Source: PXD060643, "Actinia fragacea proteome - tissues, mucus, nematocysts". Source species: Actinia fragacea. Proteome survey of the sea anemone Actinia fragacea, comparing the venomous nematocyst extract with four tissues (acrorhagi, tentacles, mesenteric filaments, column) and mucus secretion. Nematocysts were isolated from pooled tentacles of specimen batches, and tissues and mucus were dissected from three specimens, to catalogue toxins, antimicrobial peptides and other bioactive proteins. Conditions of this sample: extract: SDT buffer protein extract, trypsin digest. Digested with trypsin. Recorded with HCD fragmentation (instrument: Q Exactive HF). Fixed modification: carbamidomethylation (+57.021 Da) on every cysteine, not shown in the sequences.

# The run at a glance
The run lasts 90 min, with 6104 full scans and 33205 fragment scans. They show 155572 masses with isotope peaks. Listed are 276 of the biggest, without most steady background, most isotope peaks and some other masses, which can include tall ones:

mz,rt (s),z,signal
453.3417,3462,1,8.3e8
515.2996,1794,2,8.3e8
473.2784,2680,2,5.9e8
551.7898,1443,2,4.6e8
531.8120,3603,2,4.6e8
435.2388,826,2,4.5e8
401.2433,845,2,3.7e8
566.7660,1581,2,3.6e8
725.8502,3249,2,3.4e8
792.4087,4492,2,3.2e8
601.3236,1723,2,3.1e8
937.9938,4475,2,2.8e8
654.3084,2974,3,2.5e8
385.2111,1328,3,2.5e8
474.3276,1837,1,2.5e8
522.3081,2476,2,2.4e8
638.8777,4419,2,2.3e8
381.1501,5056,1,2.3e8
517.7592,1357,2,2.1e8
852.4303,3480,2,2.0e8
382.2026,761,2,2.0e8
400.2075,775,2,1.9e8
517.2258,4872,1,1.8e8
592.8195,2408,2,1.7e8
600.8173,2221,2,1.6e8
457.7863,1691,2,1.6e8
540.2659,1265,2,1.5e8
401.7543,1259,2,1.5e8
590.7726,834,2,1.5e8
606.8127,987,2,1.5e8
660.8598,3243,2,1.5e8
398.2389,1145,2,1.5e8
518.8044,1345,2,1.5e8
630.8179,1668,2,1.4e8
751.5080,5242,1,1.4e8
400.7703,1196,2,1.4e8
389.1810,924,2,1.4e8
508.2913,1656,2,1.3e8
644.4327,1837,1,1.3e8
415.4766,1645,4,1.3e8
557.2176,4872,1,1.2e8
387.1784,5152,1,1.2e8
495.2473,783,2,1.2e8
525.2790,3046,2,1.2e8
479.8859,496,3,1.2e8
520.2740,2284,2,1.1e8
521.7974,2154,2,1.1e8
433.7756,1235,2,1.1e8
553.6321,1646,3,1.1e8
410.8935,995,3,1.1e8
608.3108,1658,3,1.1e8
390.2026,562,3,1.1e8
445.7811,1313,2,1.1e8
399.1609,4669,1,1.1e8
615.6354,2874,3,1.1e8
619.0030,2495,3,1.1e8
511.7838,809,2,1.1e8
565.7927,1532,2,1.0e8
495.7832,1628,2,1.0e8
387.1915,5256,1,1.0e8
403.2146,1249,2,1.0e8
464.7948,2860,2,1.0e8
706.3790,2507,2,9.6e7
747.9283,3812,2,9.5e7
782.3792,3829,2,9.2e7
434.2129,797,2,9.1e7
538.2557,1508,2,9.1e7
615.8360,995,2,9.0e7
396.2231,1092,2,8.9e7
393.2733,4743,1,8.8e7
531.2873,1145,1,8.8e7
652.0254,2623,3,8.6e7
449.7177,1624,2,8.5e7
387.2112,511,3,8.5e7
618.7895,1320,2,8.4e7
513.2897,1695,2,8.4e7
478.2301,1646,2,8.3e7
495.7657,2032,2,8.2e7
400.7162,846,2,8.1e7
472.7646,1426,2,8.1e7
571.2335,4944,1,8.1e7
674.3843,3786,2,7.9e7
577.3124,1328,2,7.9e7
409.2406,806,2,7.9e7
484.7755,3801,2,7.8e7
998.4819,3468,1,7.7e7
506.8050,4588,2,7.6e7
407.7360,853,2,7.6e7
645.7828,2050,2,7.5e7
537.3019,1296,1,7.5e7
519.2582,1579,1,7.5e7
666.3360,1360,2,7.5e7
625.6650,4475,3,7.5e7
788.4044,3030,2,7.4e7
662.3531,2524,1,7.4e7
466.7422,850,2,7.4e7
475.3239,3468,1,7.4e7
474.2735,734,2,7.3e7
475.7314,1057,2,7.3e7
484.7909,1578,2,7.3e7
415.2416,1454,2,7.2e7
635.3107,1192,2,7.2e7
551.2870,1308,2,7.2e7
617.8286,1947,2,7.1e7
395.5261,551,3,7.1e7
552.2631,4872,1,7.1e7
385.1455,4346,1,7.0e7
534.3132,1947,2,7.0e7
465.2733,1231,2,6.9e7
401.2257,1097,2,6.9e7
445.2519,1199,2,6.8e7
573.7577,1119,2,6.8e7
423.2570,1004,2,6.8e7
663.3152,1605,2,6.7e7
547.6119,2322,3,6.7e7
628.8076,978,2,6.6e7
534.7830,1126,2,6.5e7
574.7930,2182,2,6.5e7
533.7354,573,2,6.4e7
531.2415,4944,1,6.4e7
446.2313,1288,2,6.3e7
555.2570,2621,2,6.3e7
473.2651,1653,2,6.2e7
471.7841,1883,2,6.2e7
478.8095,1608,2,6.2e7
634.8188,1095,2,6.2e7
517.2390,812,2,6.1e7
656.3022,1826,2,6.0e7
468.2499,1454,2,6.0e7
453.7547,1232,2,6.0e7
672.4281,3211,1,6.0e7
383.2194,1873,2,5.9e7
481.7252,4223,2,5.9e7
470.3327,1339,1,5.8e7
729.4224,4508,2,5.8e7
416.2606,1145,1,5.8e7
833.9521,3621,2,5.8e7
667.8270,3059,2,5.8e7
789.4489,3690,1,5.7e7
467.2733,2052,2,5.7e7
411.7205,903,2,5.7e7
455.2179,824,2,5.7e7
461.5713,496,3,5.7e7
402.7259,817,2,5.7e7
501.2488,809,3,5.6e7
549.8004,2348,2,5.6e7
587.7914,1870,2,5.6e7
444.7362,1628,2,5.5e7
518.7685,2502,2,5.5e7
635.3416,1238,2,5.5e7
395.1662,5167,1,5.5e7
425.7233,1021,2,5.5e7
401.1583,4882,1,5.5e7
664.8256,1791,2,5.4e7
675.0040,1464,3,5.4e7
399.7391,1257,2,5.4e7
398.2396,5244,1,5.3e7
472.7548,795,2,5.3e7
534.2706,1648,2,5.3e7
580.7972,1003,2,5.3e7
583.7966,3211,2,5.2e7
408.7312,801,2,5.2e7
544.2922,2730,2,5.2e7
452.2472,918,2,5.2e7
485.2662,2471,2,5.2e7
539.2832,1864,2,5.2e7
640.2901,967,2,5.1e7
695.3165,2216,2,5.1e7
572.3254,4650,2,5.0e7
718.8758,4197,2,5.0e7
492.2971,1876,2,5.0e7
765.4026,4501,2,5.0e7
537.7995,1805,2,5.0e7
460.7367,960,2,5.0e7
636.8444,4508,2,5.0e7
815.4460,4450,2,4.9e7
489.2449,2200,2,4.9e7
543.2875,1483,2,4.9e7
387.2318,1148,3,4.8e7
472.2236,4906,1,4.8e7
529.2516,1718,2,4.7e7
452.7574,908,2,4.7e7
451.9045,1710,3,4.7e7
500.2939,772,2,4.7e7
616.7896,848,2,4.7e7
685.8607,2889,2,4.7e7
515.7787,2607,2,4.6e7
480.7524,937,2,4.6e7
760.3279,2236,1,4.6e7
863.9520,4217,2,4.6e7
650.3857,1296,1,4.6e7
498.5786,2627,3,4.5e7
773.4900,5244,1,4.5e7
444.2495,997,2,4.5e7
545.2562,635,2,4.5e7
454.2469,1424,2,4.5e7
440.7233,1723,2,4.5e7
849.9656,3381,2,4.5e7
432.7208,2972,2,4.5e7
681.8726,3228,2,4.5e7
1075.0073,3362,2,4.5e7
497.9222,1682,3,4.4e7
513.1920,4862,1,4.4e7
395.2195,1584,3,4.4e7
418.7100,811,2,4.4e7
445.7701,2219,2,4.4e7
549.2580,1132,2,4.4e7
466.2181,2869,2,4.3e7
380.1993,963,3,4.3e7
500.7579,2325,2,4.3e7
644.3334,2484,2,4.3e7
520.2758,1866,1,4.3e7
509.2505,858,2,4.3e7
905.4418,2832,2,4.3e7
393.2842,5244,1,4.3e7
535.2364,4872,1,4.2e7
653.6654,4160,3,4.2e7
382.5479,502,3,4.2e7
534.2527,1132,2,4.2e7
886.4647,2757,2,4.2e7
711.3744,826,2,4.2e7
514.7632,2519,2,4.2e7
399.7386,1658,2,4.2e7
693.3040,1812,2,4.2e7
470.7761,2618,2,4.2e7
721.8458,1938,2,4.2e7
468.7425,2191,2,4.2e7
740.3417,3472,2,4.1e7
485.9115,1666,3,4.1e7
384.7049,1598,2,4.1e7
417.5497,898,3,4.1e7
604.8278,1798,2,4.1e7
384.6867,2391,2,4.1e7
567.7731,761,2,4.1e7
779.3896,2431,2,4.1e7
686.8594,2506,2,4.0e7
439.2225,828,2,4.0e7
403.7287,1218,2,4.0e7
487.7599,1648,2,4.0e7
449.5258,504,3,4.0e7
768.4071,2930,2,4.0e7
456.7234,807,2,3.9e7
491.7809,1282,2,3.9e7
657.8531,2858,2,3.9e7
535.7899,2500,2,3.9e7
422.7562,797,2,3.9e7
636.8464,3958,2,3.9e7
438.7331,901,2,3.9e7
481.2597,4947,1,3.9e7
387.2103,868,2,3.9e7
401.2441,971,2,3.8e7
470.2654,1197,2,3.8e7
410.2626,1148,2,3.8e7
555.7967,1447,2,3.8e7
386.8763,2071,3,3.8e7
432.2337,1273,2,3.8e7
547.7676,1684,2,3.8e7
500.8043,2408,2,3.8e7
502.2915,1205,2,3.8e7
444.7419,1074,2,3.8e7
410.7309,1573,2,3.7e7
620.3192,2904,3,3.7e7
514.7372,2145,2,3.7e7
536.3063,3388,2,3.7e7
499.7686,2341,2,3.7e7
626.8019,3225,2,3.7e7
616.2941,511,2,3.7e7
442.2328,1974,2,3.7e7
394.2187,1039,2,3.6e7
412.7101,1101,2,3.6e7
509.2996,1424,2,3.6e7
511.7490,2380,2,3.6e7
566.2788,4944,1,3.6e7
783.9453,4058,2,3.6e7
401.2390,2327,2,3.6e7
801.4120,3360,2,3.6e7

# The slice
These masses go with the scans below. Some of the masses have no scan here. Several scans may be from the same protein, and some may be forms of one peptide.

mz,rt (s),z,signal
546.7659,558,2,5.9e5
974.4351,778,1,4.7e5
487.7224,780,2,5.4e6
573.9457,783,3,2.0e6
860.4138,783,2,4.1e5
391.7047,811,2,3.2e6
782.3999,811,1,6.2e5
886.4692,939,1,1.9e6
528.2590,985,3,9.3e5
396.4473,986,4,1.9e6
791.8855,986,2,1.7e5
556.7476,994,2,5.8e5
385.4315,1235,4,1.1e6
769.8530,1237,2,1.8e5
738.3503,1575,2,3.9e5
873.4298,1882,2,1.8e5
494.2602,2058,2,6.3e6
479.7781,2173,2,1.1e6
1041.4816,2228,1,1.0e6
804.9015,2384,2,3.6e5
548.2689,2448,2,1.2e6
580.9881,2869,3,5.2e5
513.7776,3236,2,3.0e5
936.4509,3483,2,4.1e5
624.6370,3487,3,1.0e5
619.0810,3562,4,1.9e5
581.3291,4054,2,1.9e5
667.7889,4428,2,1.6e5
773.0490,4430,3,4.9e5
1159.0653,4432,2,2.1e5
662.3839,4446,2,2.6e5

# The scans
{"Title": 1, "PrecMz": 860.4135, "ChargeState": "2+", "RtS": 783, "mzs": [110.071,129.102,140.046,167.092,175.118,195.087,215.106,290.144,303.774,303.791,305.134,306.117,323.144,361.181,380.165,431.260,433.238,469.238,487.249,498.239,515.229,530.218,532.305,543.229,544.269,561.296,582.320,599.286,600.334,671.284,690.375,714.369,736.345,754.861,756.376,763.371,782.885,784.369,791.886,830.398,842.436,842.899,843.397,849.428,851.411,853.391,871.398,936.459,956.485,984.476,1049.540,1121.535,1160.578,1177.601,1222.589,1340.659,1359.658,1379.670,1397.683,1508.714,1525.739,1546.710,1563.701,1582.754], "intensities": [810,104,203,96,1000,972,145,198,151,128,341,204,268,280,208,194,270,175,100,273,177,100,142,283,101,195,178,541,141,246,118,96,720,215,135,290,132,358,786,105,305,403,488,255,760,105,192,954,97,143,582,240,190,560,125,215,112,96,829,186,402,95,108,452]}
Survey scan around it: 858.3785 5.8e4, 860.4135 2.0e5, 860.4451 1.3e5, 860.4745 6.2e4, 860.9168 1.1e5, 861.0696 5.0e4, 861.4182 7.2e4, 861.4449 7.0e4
Labelled peaks: 175.12: y1, 361.18: y3, 498.24: y4, 599.29: y5, 736.35: y6, 849.43: y7, 936.46: y8, 1049.54: y9, 1177.60: y10, 1340.66: y11, 1397.68: y12, 1525.74: y13, 763.37: y13++, 1582.75: y14, 791.89: y14++, 195.09: b2, 323.14: b3, 380.17: b4, 543.23: b5, 671.28: b6, 784.37: b7, 871.40: b8, 984.48: b9, 1121.54: b10, 1222.59: b11, 1359.66: b12, 1160.58: y10-NH3, 1379.67: y12-H2O, 1508.71: y13-NH3, 754.86: y13-NH3++, 782.89: y14-H2O++, 305.13: b3-H2O, 306.12: b3-NH3, 853.39: b8-H2O, 167.09: a2, 515.23: a5, 756.38: a7, 956.49: a9, 851.41: parent-H2O++, 110.07: imm H
Proposed peptide: HGQGYQISIHTHGER
Confidence: 99%

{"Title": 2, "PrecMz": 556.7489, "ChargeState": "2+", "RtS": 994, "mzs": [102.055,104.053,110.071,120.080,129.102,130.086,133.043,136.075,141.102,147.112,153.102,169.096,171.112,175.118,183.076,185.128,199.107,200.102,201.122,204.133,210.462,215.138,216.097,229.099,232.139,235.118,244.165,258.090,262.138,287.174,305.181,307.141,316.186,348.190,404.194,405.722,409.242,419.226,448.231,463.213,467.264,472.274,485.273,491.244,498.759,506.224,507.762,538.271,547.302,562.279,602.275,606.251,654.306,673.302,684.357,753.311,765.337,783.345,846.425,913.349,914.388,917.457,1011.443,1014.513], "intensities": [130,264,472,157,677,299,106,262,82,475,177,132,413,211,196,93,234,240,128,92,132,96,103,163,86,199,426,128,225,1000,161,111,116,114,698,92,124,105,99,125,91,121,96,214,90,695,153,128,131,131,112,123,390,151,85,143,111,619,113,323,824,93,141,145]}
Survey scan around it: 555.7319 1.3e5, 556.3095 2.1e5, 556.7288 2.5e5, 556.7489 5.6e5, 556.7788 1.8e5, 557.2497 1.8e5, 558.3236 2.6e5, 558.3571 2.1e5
Labelled peaks: 147.11: y1, 305.18: y3, 491.24: y5, 654.31: y6, 783.35: y7, 914.39: y8, 1011.44: y9, 506.22: y9++, 199.11: b2, 129.10: y1-H2O, 130.09: y1-NH3, 765.34: y7-H2O, 171.11: a2, 229.10: int(PM), 102.06: imm E, 104.05: imm M, 136.08: imm Y
Proposed peptide: TPMEYGEGTK
Confidence: 99%

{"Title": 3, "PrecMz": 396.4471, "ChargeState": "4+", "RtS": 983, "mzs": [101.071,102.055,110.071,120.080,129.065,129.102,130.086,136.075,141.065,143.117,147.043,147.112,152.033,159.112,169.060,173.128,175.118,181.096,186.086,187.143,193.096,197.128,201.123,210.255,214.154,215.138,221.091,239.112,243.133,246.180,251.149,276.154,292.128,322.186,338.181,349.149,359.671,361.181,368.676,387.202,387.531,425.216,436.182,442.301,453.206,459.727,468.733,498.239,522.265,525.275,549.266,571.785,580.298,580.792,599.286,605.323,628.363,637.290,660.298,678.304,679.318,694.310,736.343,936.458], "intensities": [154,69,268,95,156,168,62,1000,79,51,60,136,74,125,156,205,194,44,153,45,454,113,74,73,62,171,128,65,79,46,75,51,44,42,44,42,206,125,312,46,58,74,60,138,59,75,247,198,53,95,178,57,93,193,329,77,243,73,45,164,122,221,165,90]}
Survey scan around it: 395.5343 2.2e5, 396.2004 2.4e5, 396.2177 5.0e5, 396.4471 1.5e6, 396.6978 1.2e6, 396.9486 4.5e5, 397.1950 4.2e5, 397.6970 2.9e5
Against scan 1, the neutral mass is about 137.05 Da lighter. Shared peaks include that scan's y1, y3, y4, y5, y6 and y8. Moved by the same mass: that scan's b3 to 186.09 (b2 here).
Labelled peaks: 175.12: y1, 361.18: y3, 181.10: y3++, 498.24: y4, 599.29: y5, 736.34: y6, 368.68: y6++, 425.22: y7++, 936.46: y8, 468.73: y8++, 525.28: y9++, 186.09: b2, 359.67: y6-H2O++, 459.73: y8-H2O++, 580.30: y10-H2O++, 580.79: y10-NH3++, 169.06: b2-NH3, 173.13: int(IS-CO), 193.10: int(GY-CO), 201.12: int(IS), 221.09: int(GY), 239.11: int(HT), 251.15: int(IH), 292.13: int(YQ), 338.18: int(SIH), 349.15: int(QGY), 101.07: imm Q, 102.06: imm E, 110.07: imm H, 136.08: imm Y
Proposed peptide: GQGYQISIHTHGER
Confidence: 99%

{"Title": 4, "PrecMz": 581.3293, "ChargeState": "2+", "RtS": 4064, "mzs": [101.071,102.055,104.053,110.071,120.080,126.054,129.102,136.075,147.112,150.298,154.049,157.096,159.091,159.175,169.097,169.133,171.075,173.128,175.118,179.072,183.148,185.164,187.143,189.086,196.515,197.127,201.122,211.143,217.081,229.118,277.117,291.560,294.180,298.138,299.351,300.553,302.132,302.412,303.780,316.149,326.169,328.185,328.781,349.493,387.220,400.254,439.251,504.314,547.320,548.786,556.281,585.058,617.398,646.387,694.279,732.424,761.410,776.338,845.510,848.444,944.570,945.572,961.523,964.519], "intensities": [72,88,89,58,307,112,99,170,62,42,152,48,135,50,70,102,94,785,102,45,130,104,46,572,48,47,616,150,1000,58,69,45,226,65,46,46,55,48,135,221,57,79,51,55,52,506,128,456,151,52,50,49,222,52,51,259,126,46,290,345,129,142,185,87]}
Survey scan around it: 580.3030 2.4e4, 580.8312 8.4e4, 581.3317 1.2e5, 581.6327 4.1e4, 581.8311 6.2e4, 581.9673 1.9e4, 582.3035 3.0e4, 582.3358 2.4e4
Labelled peaks: nothing assigned
Proposed peptide: none found

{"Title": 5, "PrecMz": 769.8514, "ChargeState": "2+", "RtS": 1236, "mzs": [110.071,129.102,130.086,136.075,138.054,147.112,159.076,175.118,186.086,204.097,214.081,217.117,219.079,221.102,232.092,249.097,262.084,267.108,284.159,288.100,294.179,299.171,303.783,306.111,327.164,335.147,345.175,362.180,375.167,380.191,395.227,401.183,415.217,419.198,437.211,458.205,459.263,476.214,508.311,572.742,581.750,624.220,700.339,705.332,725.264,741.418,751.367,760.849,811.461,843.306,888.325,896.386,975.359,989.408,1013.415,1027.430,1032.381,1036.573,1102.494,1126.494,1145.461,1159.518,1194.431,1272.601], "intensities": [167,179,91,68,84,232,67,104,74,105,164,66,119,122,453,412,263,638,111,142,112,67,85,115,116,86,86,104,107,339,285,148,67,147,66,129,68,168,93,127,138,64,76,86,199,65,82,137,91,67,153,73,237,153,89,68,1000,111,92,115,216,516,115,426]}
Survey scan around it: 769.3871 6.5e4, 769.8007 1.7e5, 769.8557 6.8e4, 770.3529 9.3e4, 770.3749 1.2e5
Labelled peaks: 147.11: y1, 700.34: y6, 989.41: y8, 1102.49: y9, 1159.52: y10, 1272.60: y11, 705.33: y12++, 267.11: b2, 380.19: b3, 437.21: b4, 581.75: b10++, 129.10: y1-H2O, 130.09: y1-NH3, 249.10: b2-H2O, 362.18: b3-H2O, 419.20: b4-H2O, 572.74: b10-H2O++, 760.85: parent-H2O++, 110.07: imm H
Proposed peptide: EHLGLCEEGHMVK
Confidence: 90%

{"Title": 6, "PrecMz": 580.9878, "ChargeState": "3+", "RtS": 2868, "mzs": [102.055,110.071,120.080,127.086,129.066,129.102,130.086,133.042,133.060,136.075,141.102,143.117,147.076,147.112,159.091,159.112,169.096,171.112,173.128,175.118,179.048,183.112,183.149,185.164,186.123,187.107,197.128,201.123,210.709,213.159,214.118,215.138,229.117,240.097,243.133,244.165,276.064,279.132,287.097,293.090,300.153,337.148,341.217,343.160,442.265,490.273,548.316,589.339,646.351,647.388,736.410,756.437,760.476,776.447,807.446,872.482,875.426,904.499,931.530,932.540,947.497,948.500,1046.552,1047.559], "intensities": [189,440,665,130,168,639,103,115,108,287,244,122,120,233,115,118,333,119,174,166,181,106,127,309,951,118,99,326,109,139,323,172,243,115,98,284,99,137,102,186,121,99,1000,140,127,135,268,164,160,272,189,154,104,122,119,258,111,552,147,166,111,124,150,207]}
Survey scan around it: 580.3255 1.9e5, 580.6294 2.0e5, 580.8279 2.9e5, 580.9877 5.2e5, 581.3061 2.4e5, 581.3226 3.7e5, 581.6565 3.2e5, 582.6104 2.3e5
Labelled peaks: 147.11: y1, 244.17: y2, 341.22: y3, 171.11: y3++, 442.27: y4, 872.48: y8, 214.12: b2, 343.16: b3, 129.10: y1-H2O, 130.09: y1-NH3, 186.12: a2, 300.15: int(ELG), 102.06: imm E, 120.08: imm F
Proposed peptide: NVELGIKDPSVFTPPK
Confidence: 99%

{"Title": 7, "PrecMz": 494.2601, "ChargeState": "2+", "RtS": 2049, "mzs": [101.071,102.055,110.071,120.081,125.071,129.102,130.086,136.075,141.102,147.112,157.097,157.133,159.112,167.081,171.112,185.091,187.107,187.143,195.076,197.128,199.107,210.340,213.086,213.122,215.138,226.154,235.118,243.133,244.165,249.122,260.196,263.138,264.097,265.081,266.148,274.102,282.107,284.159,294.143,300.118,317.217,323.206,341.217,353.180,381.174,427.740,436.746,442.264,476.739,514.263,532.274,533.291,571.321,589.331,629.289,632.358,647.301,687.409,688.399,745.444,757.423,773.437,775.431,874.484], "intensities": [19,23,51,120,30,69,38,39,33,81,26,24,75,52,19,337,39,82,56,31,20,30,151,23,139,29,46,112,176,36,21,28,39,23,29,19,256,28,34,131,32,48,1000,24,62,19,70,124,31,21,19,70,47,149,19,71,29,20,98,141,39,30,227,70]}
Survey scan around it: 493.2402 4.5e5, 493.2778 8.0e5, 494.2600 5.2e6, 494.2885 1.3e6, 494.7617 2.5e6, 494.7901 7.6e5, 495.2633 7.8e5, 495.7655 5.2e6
Compared with scan 6, this peptide measures about 753.44 Da lighter. Shared peaks include that scan's y1, y2, y3 and y4.
Labelled peaks: 147.11: y1, 244.17: y2, 341.22: y3, 442.26: y4, 589.33: y5, 688.40: y6, 775.43: y7, 436.75: y8++, 213.09: b2, 300.12: b3, 647.30: b6, 129.10: y1-H2O, 130.09: y1-NH3, 226.15: y2-H2O, 323.21: y3-H2O, 213.12: y4-NH3++, 571.32: y5-H2O, 757.42: y7-H2O, 427.74: y8-H2O++, 195.08: b2-H2O, 282.11: b3-H2O, 381.17: b4-H2O, 629.29: b6-H2O, 185.09: a2, 159.11: int(SV-CO), 171.11: int(TP-CO), 187.11: int(SV), 199.11: int(TP), 249.12: int(FT), 266.15: int(PSV-H2O), 284.16: int(PSV), 532.27: int(PSVFT), 120.08: imm F
Proposed peptide: DPSVFTPPK
Confidence: 99%

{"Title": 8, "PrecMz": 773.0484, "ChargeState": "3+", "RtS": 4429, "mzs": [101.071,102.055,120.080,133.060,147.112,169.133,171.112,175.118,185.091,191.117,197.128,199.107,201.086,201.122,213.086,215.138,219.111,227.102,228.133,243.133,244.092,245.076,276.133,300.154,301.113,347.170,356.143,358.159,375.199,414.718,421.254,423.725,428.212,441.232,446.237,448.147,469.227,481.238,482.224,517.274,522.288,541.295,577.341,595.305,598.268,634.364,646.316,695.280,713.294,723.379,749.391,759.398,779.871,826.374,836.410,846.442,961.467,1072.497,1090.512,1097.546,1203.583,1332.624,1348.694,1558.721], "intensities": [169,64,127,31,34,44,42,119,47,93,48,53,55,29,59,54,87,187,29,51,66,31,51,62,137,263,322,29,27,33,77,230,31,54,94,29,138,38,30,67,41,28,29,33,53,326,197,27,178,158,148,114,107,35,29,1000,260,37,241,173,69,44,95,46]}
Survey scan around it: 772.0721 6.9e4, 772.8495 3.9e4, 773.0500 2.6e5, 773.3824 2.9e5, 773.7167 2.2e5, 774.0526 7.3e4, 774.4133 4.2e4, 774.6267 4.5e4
Labelled peaks: 175.12: y1, 421.25: y3, 577.34: y5, 634.36: y6, 749.39: y7, 375.20: y7++, 846.44: y8, 423.73: y8++, 961.47: y9, 481.24: y9++, 1090.51: y10, 1332.62: y12, 1558.72: y14, 779.87: y14++, 836.41: y15++, 219.11: b2, 347.17: b3, 446.24: b4, 517.27: b5, 646.32: b6, 759.40: b7, 414.72: y8-H2O++, 1072.50: y10-H2O, 191.12: a2, 171.11: int(VA), 185.09: int(DP-CO), 199.11: int(PE-CO), 201.09: int(AE), 213.09: int(DP), 215.14: int(EI-CO), 227.10: int(PE), 228.13: int(QV), 243.13: int(EI), 245.08: int(ED), 276.13: int(FQ), 300.15: int(VAE), 356.14: int(PEE), 358.16: int(IED), 428.21: int(QVAE), 469.23: int(EIPE), 598.27: int(PEEIE), 713.29: int(PEEIED), 101.07: imm Q, 102.06: imm E, 120.08: imm F
Proposed peptide: AFQVAEIPEEIEDPDGGVFVR
Confidence: 99%

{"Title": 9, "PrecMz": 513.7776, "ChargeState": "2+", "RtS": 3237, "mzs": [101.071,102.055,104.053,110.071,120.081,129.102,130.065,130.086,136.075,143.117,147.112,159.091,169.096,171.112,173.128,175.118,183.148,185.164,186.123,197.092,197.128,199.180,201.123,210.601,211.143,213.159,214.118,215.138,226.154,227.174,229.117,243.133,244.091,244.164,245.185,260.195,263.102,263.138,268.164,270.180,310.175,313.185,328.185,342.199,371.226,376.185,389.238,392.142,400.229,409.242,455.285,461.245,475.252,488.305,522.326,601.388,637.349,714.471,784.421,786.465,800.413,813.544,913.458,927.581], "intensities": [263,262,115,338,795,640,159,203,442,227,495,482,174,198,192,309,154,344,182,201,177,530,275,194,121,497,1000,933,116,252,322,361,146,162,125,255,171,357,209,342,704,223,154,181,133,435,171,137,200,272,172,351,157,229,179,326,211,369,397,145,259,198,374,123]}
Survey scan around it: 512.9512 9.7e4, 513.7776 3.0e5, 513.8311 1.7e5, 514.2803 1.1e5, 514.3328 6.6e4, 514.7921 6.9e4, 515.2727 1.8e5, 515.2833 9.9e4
Labelled peaks: 147.11: y1, 310.18: y2, 409.24: y3, 522.33: y4, 637.35: y5, 784.42: y6, 913.46: y7, 243.13: b2, 129.10: y1-H2O, 130.09: y1-NH3, 215.14: a2, 328.19: int(DLV), 376.19: int(FDL), 392.14: int(EFD), 475.25: int(FDLV), 102.06: imm E, 120.08: imm F, 136.08: imm Y
Proposed peptide: IEFDLVYK
Confidence: 99%

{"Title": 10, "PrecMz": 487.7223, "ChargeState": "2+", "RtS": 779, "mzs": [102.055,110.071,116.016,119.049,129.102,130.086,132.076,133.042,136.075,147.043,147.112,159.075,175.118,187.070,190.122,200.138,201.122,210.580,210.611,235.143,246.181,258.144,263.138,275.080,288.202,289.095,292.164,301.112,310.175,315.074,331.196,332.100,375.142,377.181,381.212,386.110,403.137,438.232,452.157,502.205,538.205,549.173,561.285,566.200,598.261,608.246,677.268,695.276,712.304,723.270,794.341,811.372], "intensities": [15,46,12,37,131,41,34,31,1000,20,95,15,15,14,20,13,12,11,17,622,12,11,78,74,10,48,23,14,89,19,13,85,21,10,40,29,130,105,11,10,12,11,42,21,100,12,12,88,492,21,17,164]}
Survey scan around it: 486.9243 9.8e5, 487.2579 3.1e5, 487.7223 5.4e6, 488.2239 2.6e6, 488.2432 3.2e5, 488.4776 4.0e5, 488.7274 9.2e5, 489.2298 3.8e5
Labelled peaks: 147.11: y1, 310.18: y2, 381.21: y3, 438.23: y4, 598.26: y5, 712.30: y6, 811.37: y7, 263.14: b2, 377.18: b3, 129.10: y1-H2O, 130.09: y1-NH3, 292.16: y2-H2O, 695.28: y6-NH3, 794.34: y7-NH3, 235.14: a2, 275.08: int(NC), 289.10: int(CGA), 332.10: int(NCG), 403.14: int(NCGA), 452.16: int(CGAY), 133.04: imm C(cam), 136.08: imm Y
Proposed peptide: YVNCGAYK
Confidence: 99%

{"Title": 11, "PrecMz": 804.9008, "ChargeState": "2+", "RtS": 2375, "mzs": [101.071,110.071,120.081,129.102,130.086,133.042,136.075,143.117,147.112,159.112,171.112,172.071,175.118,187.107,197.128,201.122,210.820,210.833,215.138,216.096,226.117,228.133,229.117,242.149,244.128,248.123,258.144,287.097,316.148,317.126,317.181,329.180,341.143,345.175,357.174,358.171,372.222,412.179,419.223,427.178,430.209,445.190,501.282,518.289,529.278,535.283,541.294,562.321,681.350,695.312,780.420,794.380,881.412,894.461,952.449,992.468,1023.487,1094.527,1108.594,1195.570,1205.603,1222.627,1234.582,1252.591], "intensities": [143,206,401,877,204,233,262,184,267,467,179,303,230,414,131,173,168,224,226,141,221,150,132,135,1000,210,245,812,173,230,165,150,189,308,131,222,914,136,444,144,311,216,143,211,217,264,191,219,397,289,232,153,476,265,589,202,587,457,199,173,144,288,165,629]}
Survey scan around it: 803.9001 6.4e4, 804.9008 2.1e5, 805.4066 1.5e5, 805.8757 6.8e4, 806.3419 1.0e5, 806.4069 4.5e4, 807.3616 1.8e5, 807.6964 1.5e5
Labelled peaks: 147.11: y1, 372.22: y3, 535.28: y4, 695.31: y5, 794.38: y6, 881.41: y7, 952.45: y8, 1023.49: y9, 1094.53: y10, 1195.57: y11, 1252.59: y12, 187.11: b2, 244.13: b3, 129.10: y1-H2O, 130.09: y1-NH3, 258.14: y2-NH3, 1234.58: y12-H2O, 226.12: b3-H2O, 159.11: a2, 143.12: int(GL-CO), 171.11: int(GL), 228.13: int(GLG), 329.18: int(GLGT), 101.07: imm Q, 133.04: imm C(cam), 136.08: imm Y
Proposed peptide: SVGLGTAAASVCYPQK
Confidence: 99%

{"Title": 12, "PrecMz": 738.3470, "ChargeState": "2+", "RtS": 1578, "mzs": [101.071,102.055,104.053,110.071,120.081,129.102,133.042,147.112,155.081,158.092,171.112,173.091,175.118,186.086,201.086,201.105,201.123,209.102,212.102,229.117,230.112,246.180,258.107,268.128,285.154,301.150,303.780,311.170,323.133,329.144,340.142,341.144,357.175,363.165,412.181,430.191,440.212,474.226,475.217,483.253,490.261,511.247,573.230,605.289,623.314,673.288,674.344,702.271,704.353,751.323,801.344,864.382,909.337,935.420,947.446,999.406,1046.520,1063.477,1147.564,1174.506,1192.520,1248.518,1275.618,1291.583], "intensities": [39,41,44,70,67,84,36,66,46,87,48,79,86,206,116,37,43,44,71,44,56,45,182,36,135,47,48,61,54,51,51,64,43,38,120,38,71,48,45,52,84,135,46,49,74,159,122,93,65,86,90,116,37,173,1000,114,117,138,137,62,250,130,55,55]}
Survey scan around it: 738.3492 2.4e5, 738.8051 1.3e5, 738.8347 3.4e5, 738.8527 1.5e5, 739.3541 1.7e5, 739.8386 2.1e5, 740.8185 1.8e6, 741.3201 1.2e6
Labelled peaks: 147.11: y1, 246.18: y2, 751.32: y6, 947.45: y8, 474.23: y8++, 1046.52: y9, 1147.56: y10, 1275.62: y12, 201.09: b2, 258.11: b3, 329.14: b4, 430.19: b5, 129.10: y1-H2O, 412.18: b5-H2O, 511.25: b6-H2O, 173.09: a2, 230.11: a3, 301.15: a4, 573.23: int(PVCSE), 702.27: int(PVCSEE), 102.06: imm E, 133.04: imm C(cam)
Proposed peptide: AEGATVPVCSEEVK
Confidence: 90%

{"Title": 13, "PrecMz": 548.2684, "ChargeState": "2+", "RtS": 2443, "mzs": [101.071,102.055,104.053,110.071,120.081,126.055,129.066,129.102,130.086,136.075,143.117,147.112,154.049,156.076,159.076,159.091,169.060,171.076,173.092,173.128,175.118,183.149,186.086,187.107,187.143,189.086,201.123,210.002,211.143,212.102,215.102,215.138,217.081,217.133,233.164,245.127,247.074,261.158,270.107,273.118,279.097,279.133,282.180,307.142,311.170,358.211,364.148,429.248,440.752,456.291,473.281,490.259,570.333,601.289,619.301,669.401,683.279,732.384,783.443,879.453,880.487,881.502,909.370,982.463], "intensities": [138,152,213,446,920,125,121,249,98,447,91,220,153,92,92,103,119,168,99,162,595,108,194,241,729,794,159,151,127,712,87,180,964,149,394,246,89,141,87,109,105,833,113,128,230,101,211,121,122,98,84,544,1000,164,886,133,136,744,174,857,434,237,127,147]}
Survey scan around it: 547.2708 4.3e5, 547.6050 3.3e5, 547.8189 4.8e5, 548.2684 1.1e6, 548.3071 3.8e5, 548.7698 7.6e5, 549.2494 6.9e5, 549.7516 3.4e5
Labelled peaks: 175.12: y1, 490.26: y4, 619.30: y5, 732.38: y6, 879.45: y7, 217.08: b2, 364.15: b3, 273.12: y2-NH3, 601.29: y5-H2O, 189.09: a2, 102.06: imm E, 120.08: imm F
Proposed peptide: SEFLESIDR
Confidence: 99%

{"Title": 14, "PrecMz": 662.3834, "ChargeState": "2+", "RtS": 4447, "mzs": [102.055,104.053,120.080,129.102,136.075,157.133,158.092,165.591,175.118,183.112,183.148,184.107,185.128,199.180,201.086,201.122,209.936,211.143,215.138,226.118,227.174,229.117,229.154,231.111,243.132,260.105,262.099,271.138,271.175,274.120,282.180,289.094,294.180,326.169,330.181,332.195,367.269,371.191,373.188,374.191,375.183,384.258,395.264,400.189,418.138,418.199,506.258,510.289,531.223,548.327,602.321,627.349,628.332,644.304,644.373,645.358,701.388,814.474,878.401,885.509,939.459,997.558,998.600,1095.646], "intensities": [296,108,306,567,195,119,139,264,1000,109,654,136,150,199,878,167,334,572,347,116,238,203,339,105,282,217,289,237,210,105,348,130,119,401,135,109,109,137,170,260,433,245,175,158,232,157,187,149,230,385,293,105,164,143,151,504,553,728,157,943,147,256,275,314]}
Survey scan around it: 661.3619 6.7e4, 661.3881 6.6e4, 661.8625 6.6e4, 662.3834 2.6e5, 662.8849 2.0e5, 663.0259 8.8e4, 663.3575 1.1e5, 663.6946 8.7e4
Labelled peaks: 175.12: y1, 602.32: y5, 701.39: y6, 814.47: y7, 885.51: y8, 998.60: y9, 1095.65: y10, 548.33: y10++, 229.12: b2, 326.17: b3, 510.29: b5, 158.09: y1-NH3, 201.12: a2, 282.18: int(PLA), 395.26: int(PLAL), 102.06: imm E
Proposed peptide: IDPLALVQAVER
Confidence: 99%

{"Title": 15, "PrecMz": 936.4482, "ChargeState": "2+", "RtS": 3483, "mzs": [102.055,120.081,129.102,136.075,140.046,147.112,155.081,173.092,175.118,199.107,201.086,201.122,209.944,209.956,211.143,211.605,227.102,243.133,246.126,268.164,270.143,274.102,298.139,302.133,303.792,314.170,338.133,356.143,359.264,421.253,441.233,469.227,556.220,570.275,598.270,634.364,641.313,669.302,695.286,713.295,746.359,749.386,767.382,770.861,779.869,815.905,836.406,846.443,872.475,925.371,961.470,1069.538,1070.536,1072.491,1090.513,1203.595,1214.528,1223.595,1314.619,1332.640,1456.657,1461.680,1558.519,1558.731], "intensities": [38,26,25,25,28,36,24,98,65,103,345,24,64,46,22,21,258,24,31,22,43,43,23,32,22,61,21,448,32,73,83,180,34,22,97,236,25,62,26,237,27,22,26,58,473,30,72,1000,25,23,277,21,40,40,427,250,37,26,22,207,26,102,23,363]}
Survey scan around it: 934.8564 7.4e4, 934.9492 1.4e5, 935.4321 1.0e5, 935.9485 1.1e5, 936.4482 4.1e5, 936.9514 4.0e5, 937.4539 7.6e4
Compared with scan 8, the neutral mass is about 445.24 Da lighter. Recurring here: scan 8's y7, y8, y9, y10, y12, y14, y14++ and y15++.
Labelled peaks: 175.12: y1, 421.25: y3, 634.36: y6, 749.39: y7, 846.44: y8, 961.47: y9, 1090.51: y10, 1203.60: y11, 1332.64: y12, 1461.68: y13, 1558.73: y14, 779.87: y14++, 836.41: y15++, 201.09: b2, 314.17: b3, 669.30: b6, 1072.49: y10-H2O, 1314.62: y12-H2O, 770.86: y14-H2O++, 173.09: a2, 641.31: a6, 199.11: int(PE-CO), 211.14: int(IP), 227.10: int(PE), 243.13: int(EI), 338.13: int(PEE-H2O), 356.14: int(PEE), 469.23: int(EIPE), 598.27: int(PEEIE), 713.30: int(PEEIED), 102.06: imm E, 120.08: imm F
Proposed peptide: AEIPEEIEDPDGGVFVR
Confidence: 99%

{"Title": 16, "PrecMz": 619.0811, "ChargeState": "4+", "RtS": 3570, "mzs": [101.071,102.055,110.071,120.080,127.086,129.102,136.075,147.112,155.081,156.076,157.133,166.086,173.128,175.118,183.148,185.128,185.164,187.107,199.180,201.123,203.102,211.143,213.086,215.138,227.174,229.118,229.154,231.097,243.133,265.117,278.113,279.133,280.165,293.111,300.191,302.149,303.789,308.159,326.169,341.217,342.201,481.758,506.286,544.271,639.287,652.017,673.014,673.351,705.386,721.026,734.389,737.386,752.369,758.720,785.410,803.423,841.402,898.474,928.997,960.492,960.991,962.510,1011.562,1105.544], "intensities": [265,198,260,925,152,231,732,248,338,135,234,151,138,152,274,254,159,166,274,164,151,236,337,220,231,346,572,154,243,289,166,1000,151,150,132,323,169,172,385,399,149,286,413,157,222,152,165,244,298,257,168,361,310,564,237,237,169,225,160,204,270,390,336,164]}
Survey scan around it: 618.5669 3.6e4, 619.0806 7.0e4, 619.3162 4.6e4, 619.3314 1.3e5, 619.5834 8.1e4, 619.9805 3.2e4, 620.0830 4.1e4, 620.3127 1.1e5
Labelled peaks: 175.12: y1, 737.39: y12++, 960.49: y16++, 673.01: y17+++, 231.10: b2, 705.39: y12-CH4SO++, 213.09: b2-H2O, 326.17: b3-H2O, 102.06: a1, 203.10: a2, 302.15: int(PGF), 341.22: int(ILN), 544.27: int(PGFIE), 101.07: imm Q, 110.07: imm H, 120.08: imm F, 673.35: y17+++ 13C, 960.99: y16++ 13C
Proposed peptide: Q[Deamidated]TLLPGFIEPHQHAIQM[Oxidation]ILNR
Confidence: 35%

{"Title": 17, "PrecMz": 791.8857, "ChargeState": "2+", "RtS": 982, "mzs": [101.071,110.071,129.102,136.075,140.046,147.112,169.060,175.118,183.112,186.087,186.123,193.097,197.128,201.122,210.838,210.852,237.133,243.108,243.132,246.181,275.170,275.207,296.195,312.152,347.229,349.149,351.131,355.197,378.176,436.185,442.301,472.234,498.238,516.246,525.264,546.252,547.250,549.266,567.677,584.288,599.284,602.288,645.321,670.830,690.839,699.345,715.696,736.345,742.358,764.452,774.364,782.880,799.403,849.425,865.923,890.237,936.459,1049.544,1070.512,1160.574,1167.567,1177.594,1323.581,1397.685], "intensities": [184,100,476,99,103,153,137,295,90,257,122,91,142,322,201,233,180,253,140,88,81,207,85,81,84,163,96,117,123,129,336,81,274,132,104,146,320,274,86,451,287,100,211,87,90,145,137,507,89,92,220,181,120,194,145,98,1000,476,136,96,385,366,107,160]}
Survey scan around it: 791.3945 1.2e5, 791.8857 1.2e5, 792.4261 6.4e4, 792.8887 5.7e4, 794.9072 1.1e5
Same neutral mass as scan 3, in a different charge state and at about the same time. Recurring here: that scan's b2, y1, y4, y5, y6 and y8.
Labelled peaks: 175.12: y1, 498.24: y4, 599.28: y5, 736.35: y6, 849.43: y7, 936.46: y8, 1049.54: y9, 1177.59: y10, 670.83: y11++, 1397.69: y12, 699.35: y12++, 186.09: b2, 243.11: b3, 1160.57: y10-NH3, 690.84: y12-NH3++, 169.06: b2-NH3, 782.88: parent-H2O++, 183.11: int(IS-H2O), 201.12: int(IS), 349.15: int(QGY), 101.07: imm Q, 110.07: imm H, 136.08: imm Y
Proposed peptide: GQGYQISIHTHGER
Confidence: 99%

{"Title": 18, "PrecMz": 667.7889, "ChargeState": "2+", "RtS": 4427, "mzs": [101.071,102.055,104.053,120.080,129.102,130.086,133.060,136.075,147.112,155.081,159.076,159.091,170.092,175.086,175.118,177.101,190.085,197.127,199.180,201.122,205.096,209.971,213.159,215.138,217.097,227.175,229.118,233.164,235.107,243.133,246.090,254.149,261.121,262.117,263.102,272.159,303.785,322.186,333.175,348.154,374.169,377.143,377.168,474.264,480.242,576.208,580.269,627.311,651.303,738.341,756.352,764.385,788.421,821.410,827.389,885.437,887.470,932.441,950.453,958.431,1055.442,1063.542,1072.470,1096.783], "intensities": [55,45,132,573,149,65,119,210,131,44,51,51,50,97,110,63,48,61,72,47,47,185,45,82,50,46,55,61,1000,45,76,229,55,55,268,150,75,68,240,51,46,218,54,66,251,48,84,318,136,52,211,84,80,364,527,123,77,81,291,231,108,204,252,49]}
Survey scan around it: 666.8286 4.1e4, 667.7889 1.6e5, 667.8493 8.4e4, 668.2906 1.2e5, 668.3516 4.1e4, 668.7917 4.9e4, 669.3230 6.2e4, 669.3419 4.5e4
Labelled peaks: 147.11: y1, 333.18: y3, 480.24: y4, 627.31: y5, 756.35: y6, 827.39: y7, 958.43: y8, 1072.47: y9, 263.10: b2, 377.14: b3, 129.10: y1-H2O, 130.09: y1-NH3, 738.34: y6-H2O, 1055.44: y9-NH3, 235.11: a2, 177.10: int(FG-CO), 205.10: int(FG), 246.09: int(NM), 262.12: int(FN), 348.15: int(AEF), 102.06: imm E, 104.05: imm M, 120.08: imm F
Proposed peptide: DFNMAEFFGEK
Confidence: 99%

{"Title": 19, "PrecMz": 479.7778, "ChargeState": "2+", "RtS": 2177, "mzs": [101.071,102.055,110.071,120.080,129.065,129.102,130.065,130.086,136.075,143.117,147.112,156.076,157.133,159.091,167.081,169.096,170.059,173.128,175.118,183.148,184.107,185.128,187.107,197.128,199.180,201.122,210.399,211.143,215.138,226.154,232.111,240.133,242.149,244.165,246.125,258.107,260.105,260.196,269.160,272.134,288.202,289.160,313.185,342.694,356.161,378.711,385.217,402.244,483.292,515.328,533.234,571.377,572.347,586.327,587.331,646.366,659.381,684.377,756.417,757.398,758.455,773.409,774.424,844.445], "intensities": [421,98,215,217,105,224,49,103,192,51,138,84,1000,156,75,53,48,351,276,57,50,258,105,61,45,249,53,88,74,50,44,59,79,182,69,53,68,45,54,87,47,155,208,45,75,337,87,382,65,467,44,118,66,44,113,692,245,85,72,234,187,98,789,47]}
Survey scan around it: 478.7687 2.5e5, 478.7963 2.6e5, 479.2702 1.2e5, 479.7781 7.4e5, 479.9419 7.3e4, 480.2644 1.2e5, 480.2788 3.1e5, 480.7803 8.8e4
Labelled peaks: 175.12: y1, 289.16: y2, 402.24: y3, 515.33: y4, 646.37: y5, 774.42: y6, 185.13: b2, 313.19: b3, 272.13: y2-NH3, 385.22: y3-NH3, 757.40: y6-NH3, 157.13: a2, 232.11: int(QM-CO), 242.15: int(IQ), 260.11: int(QM), 101.07: imm Q
Proposed peptide: AIQMILNR
Confidence: 99%

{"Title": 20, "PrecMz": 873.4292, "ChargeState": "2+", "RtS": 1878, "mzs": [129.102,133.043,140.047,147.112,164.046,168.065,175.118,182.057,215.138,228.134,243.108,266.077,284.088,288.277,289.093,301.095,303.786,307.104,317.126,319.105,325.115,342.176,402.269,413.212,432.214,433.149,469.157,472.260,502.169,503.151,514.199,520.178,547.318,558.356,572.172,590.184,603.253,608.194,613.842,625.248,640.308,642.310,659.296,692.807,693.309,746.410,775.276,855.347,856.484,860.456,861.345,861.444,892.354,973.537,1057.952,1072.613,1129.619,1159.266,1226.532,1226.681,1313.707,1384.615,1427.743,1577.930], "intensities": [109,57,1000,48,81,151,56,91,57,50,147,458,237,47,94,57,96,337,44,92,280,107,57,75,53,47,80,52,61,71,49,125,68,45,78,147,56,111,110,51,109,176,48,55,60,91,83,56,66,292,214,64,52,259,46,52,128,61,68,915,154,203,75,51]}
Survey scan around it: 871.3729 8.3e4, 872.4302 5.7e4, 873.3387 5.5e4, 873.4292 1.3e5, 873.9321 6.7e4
Labelled peaks: 175.12: y1, 547.32: y5, 746.41: y7, 860.46: y8, 973.54: y9, 1072.61: y10, 1129.62: y11, 1226.68: y12, 613.84: y12++, 1313.71: y13, 1427.74: y14, 319.11: b3, 433.15: b4, 520.18: b5, 301.10: b3-H2O, 502.17: b5-H2O, 503.15: b5-NH3, 133.04: a1
Proposed peptide: CGTNSPGVINAQGTTLR
Confidence: 99%

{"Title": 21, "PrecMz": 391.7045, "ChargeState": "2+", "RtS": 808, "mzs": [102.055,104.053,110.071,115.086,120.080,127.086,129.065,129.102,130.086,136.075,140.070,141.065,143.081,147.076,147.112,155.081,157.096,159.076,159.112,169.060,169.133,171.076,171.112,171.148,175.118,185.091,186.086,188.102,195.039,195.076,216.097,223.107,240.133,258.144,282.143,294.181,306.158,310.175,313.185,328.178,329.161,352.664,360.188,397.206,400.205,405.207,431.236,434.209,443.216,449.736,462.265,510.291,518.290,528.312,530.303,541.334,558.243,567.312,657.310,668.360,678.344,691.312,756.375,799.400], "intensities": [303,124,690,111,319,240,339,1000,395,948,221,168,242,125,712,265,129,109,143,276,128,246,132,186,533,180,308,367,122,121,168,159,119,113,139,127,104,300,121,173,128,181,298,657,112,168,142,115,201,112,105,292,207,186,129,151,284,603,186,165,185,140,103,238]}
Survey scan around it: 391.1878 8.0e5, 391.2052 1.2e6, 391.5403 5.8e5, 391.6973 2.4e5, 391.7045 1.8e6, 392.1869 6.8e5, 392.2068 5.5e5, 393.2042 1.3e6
Labelled peaks: 147.11: y1, 310.18: y2, 397.21: y3, 510.29: y4, 567.31: y5, 668.36: y6, 216.10: b2, 129.10: y1-H2O, 130.09: y1-NH3, 188.10: a2, 240.13: int(GLS-H2O), 258.14: int(GLS), 136.08: imm Y
Proposed peptide: NTGLSYK
Confidence: 99%

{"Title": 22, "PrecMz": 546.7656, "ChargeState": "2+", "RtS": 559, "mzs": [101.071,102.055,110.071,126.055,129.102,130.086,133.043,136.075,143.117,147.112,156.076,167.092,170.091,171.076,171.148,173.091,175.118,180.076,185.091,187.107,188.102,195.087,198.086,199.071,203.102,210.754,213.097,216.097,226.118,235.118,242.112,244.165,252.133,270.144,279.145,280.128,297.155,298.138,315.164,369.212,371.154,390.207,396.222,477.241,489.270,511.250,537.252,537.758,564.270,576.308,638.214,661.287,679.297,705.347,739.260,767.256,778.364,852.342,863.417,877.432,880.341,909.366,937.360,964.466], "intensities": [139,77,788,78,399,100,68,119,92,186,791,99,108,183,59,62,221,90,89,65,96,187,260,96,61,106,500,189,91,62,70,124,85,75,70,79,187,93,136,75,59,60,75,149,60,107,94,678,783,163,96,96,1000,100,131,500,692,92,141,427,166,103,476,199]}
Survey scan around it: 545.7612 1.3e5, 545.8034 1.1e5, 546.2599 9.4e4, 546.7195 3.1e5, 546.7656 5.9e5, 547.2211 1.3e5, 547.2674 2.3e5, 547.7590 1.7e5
Labelled peaks: 175.12: y1, 390.21: y3, 477.24: y4, 564.27: y5, 679.30: y6, 778.36: y7, 877.43: y8, 964.47: y9, 216.10: b2, 315.16: b3, 661.29: y6-H2O, 198.09: b2-H2O, 199.07: b2-NH3, 297.16: b3-H2O, 298.14: b3-NH3, 396.22: b4-H2O, 511.25: b5-H2O, 101.07: a1, 188.10: a2, 537.76: parent-H2O++, 187.11: int(SV)
Proposed peptide: QSVVDSSSQR
Confidence: 99%

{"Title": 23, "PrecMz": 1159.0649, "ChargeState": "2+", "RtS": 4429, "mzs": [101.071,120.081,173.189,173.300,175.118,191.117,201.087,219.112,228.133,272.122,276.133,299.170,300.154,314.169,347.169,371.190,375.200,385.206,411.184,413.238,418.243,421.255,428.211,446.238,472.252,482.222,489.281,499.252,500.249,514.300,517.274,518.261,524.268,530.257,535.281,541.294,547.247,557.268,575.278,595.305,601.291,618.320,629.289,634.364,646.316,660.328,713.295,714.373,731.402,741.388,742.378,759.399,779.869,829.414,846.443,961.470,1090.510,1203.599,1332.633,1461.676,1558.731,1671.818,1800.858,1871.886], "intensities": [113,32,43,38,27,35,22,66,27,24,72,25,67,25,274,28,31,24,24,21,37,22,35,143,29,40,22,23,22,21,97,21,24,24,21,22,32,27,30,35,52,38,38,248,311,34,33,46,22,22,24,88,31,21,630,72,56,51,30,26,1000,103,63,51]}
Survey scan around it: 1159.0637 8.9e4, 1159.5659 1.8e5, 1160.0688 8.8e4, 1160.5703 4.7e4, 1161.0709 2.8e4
Same neutral mass as scan 8, in a different charge state and at about the same time. Recurring here: scan 8's y3, y6, y8, y9, y10, y12, y14 and y14++.
Labelled peaks: 175.12: y1, 421.26: y3, 634.36: y6, 846.44: y8, 961.47: y9, 1090.51: y10, 1203.60: y11, 1332.63: y12, 1461.68: y13, 1558.73: y14, 779.87: y14++, 1671.82: y15, 1800.86: y16, 1871.89: y17, 219.11: b2, 347.17: b3, 446.24: b4, 517.27: b5, 646.32: b6, 759.40: b7, 829.41: y8-NH3, 500.25: b5-NH3, 629.29: b6-NH3, 741.39: b7-H2O, 742.38: b7-NH3, 191.12: a2, 418.24: a4, 489.28: a5, 618.32: a6, 731.40: a7, 201.09: int(AE), 228.13: int(QV), 276.13: int(FQ), 299.17: int(QVA), 300.15: int(VAE), 314.17: int(AEI), 375.20: int(FQV), 413.24: int(VAEI), 428.21: int(QVAE), 713.30: int(PEEIED), 101.07: imm Q, 120.08: imm F
Proposed peptide: AFQVAEIPEEIEDPDGGVFVR
Confidence: 99%

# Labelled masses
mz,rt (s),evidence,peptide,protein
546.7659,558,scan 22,QSVVDSSSQR,Coiled-coil domain-containing protein 22 homolog (A0A6P8HHD1)
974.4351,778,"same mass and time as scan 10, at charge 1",YVNCGAYK,Protein LONG AFTER FAR-RED 3-like (A0A6P8I8H4)
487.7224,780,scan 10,YVNCGAYK,Protein LONG AFTER FAR-RED 3-like (A0A6P8I8H4)
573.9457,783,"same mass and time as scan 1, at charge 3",HGQGYQISIHTHGER,Protein LONG AFTER FAR-RED 3-like (A0A6P8I8H4)
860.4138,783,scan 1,HGQGYQISIHTHGER,Protein LONG AFTER FAR-RED 3-like (A0A6P8I8H4)
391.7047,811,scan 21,NTGLSYK,Mammalian ependymin-related protein 1-like isoform X1 (A0A6P8IAB4)
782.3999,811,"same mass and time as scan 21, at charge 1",NTGLSYK,Mammalian ependymin-related protein 1-like isoform X1 (A0A6P8IAB4)
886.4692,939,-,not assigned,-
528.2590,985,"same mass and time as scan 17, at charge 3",GQGYQISIHTHGER,Protein LONG AFTER FAR-RED 3-like (A0A6P8I8H4)
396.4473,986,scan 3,GQGYQISIHTHGER,Protein LONG AFTER FAR-RED 3-like (A0A6P8I8H4)
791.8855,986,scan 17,GQGYQISIHTHGER,Protein LONG AFTER FAR-RED 3-like (A0A6P8I8H4)
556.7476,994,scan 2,TPMEYGEGTK,RING-type E3 ubiquitin transferase (A0A6P8IFH1)
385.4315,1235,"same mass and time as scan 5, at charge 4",EHLGLCEEGHMVK,Protein LONG AFTER FAR-RED 3-like (A0A6P8I8H4)
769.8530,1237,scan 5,EHLGLCEEGHMVK,Protein LONG AFTER FAR-RED 3-like (A0A6P8I8H4)
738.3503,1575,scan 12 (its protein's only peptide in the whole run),AEGATVPVCSEEVK,Glycine amidinotransferase (A0A6P8IS16) (rests on one peptide)
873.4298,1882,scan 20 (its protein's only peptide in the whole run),CGTNSPGVINAQGTTLR,Prostasin-like (A0A6P8IMF1) (rests on one peptide)
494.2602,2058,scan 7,DPSVFTPPK,Mammalian ependymin-related protein 1-like isoform X1 (A0A6P8IAB4)
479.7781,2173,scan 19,AIQMILNR,Protein LONG AFTER FAR-RED 3-like (A0A6P8I8H4)
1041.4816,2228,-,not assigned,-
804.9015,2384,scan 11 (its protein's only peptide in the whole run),SVGLGTAAASVCYPQK,MICOS complex subunit (A0A6P8HJ88) (rests on one peptide)
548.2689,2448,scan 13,SEFLESIDR,Uncharacterized protein LOC116306116 (A0A6P8IXB5)
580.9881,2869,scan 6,NVELGIKDPSVFTPPK,Mammalian ependymin-related protein 1-like isoform X1 (A0A6P8IAB4)
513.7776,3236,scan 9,IEFDLVYK,Uncharacterized protein LOC116306116 (A0A6P8IXB5)
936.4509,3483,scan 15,AEIPEEIEDPDGGVFVR,Protein LONG AFTER FAR-RED 3-like (A0A6P8I8H4)
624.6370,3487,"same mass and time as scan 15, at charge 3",AEIPEEIEDPDGGVFVR,Protein LONG AFTER FAR-RED 3-like (A0A6P8I8H4)
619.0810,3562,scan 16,Q[Deamidated]TLLPGFIEPHQHAIQM[Oxidation]ILNR (only a guess),"Protein LONG AFTER FAR-RED 3-like (A0A6P8I8H4), if the peptide is right"
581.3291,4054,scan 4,not assigned,-
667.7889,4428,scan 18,DFNMAEFFGEK,Uncharacterized protein LOC116306116 (A0A6P8IXB5)
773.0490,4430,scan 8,AFQVAEIPEEIEDPDGGVFVR,Protein LONG AFTER FAR-RED 3-like (A0A6P8I8H4)
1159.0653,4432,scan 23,AFQVAEIPEEIEDPDGGVFVR,Protein LONG AFTER FAR-RED 3-like (A0A6P8I8H4)
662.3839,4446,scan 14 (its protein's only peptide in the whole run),IDPLALVQAVER,E3 ubiquitin-protein ligase (A0A6P8I4T3) (rests on one peptide)

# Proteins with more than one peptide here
- Scans 1, 3, 5, 8, 10, 15, 17, 19 and 23: 7 peptides of Protein LONG AFTER FAR-RED 3-like (LOC116297301, A0A6P8I8H4, Actinia tenebrosa). These scans cover residues 105-112, 115-122, 194-214, 392-406 and 432-444 of its 601 residues. Scan 16 may belong here too.
- Scans 6, 7 and 21: 3 peptides of Mammalian ependymin-related protein 1-like isoform X1 (LOC116299585, A0A6P8IAB4, Actinia tenebrosa). These scans cover residues 119-125 and 169-184 of its 201 residues.
- Scans 9, 13 and 18: 3 peptides of Uncharacterized protein LOC116306116 (LOC116306116, A0A6P8IXB5, Actinia tenebrosa). These scans cover residues 100-108, 134-141 and 354-364 of its 558 residues.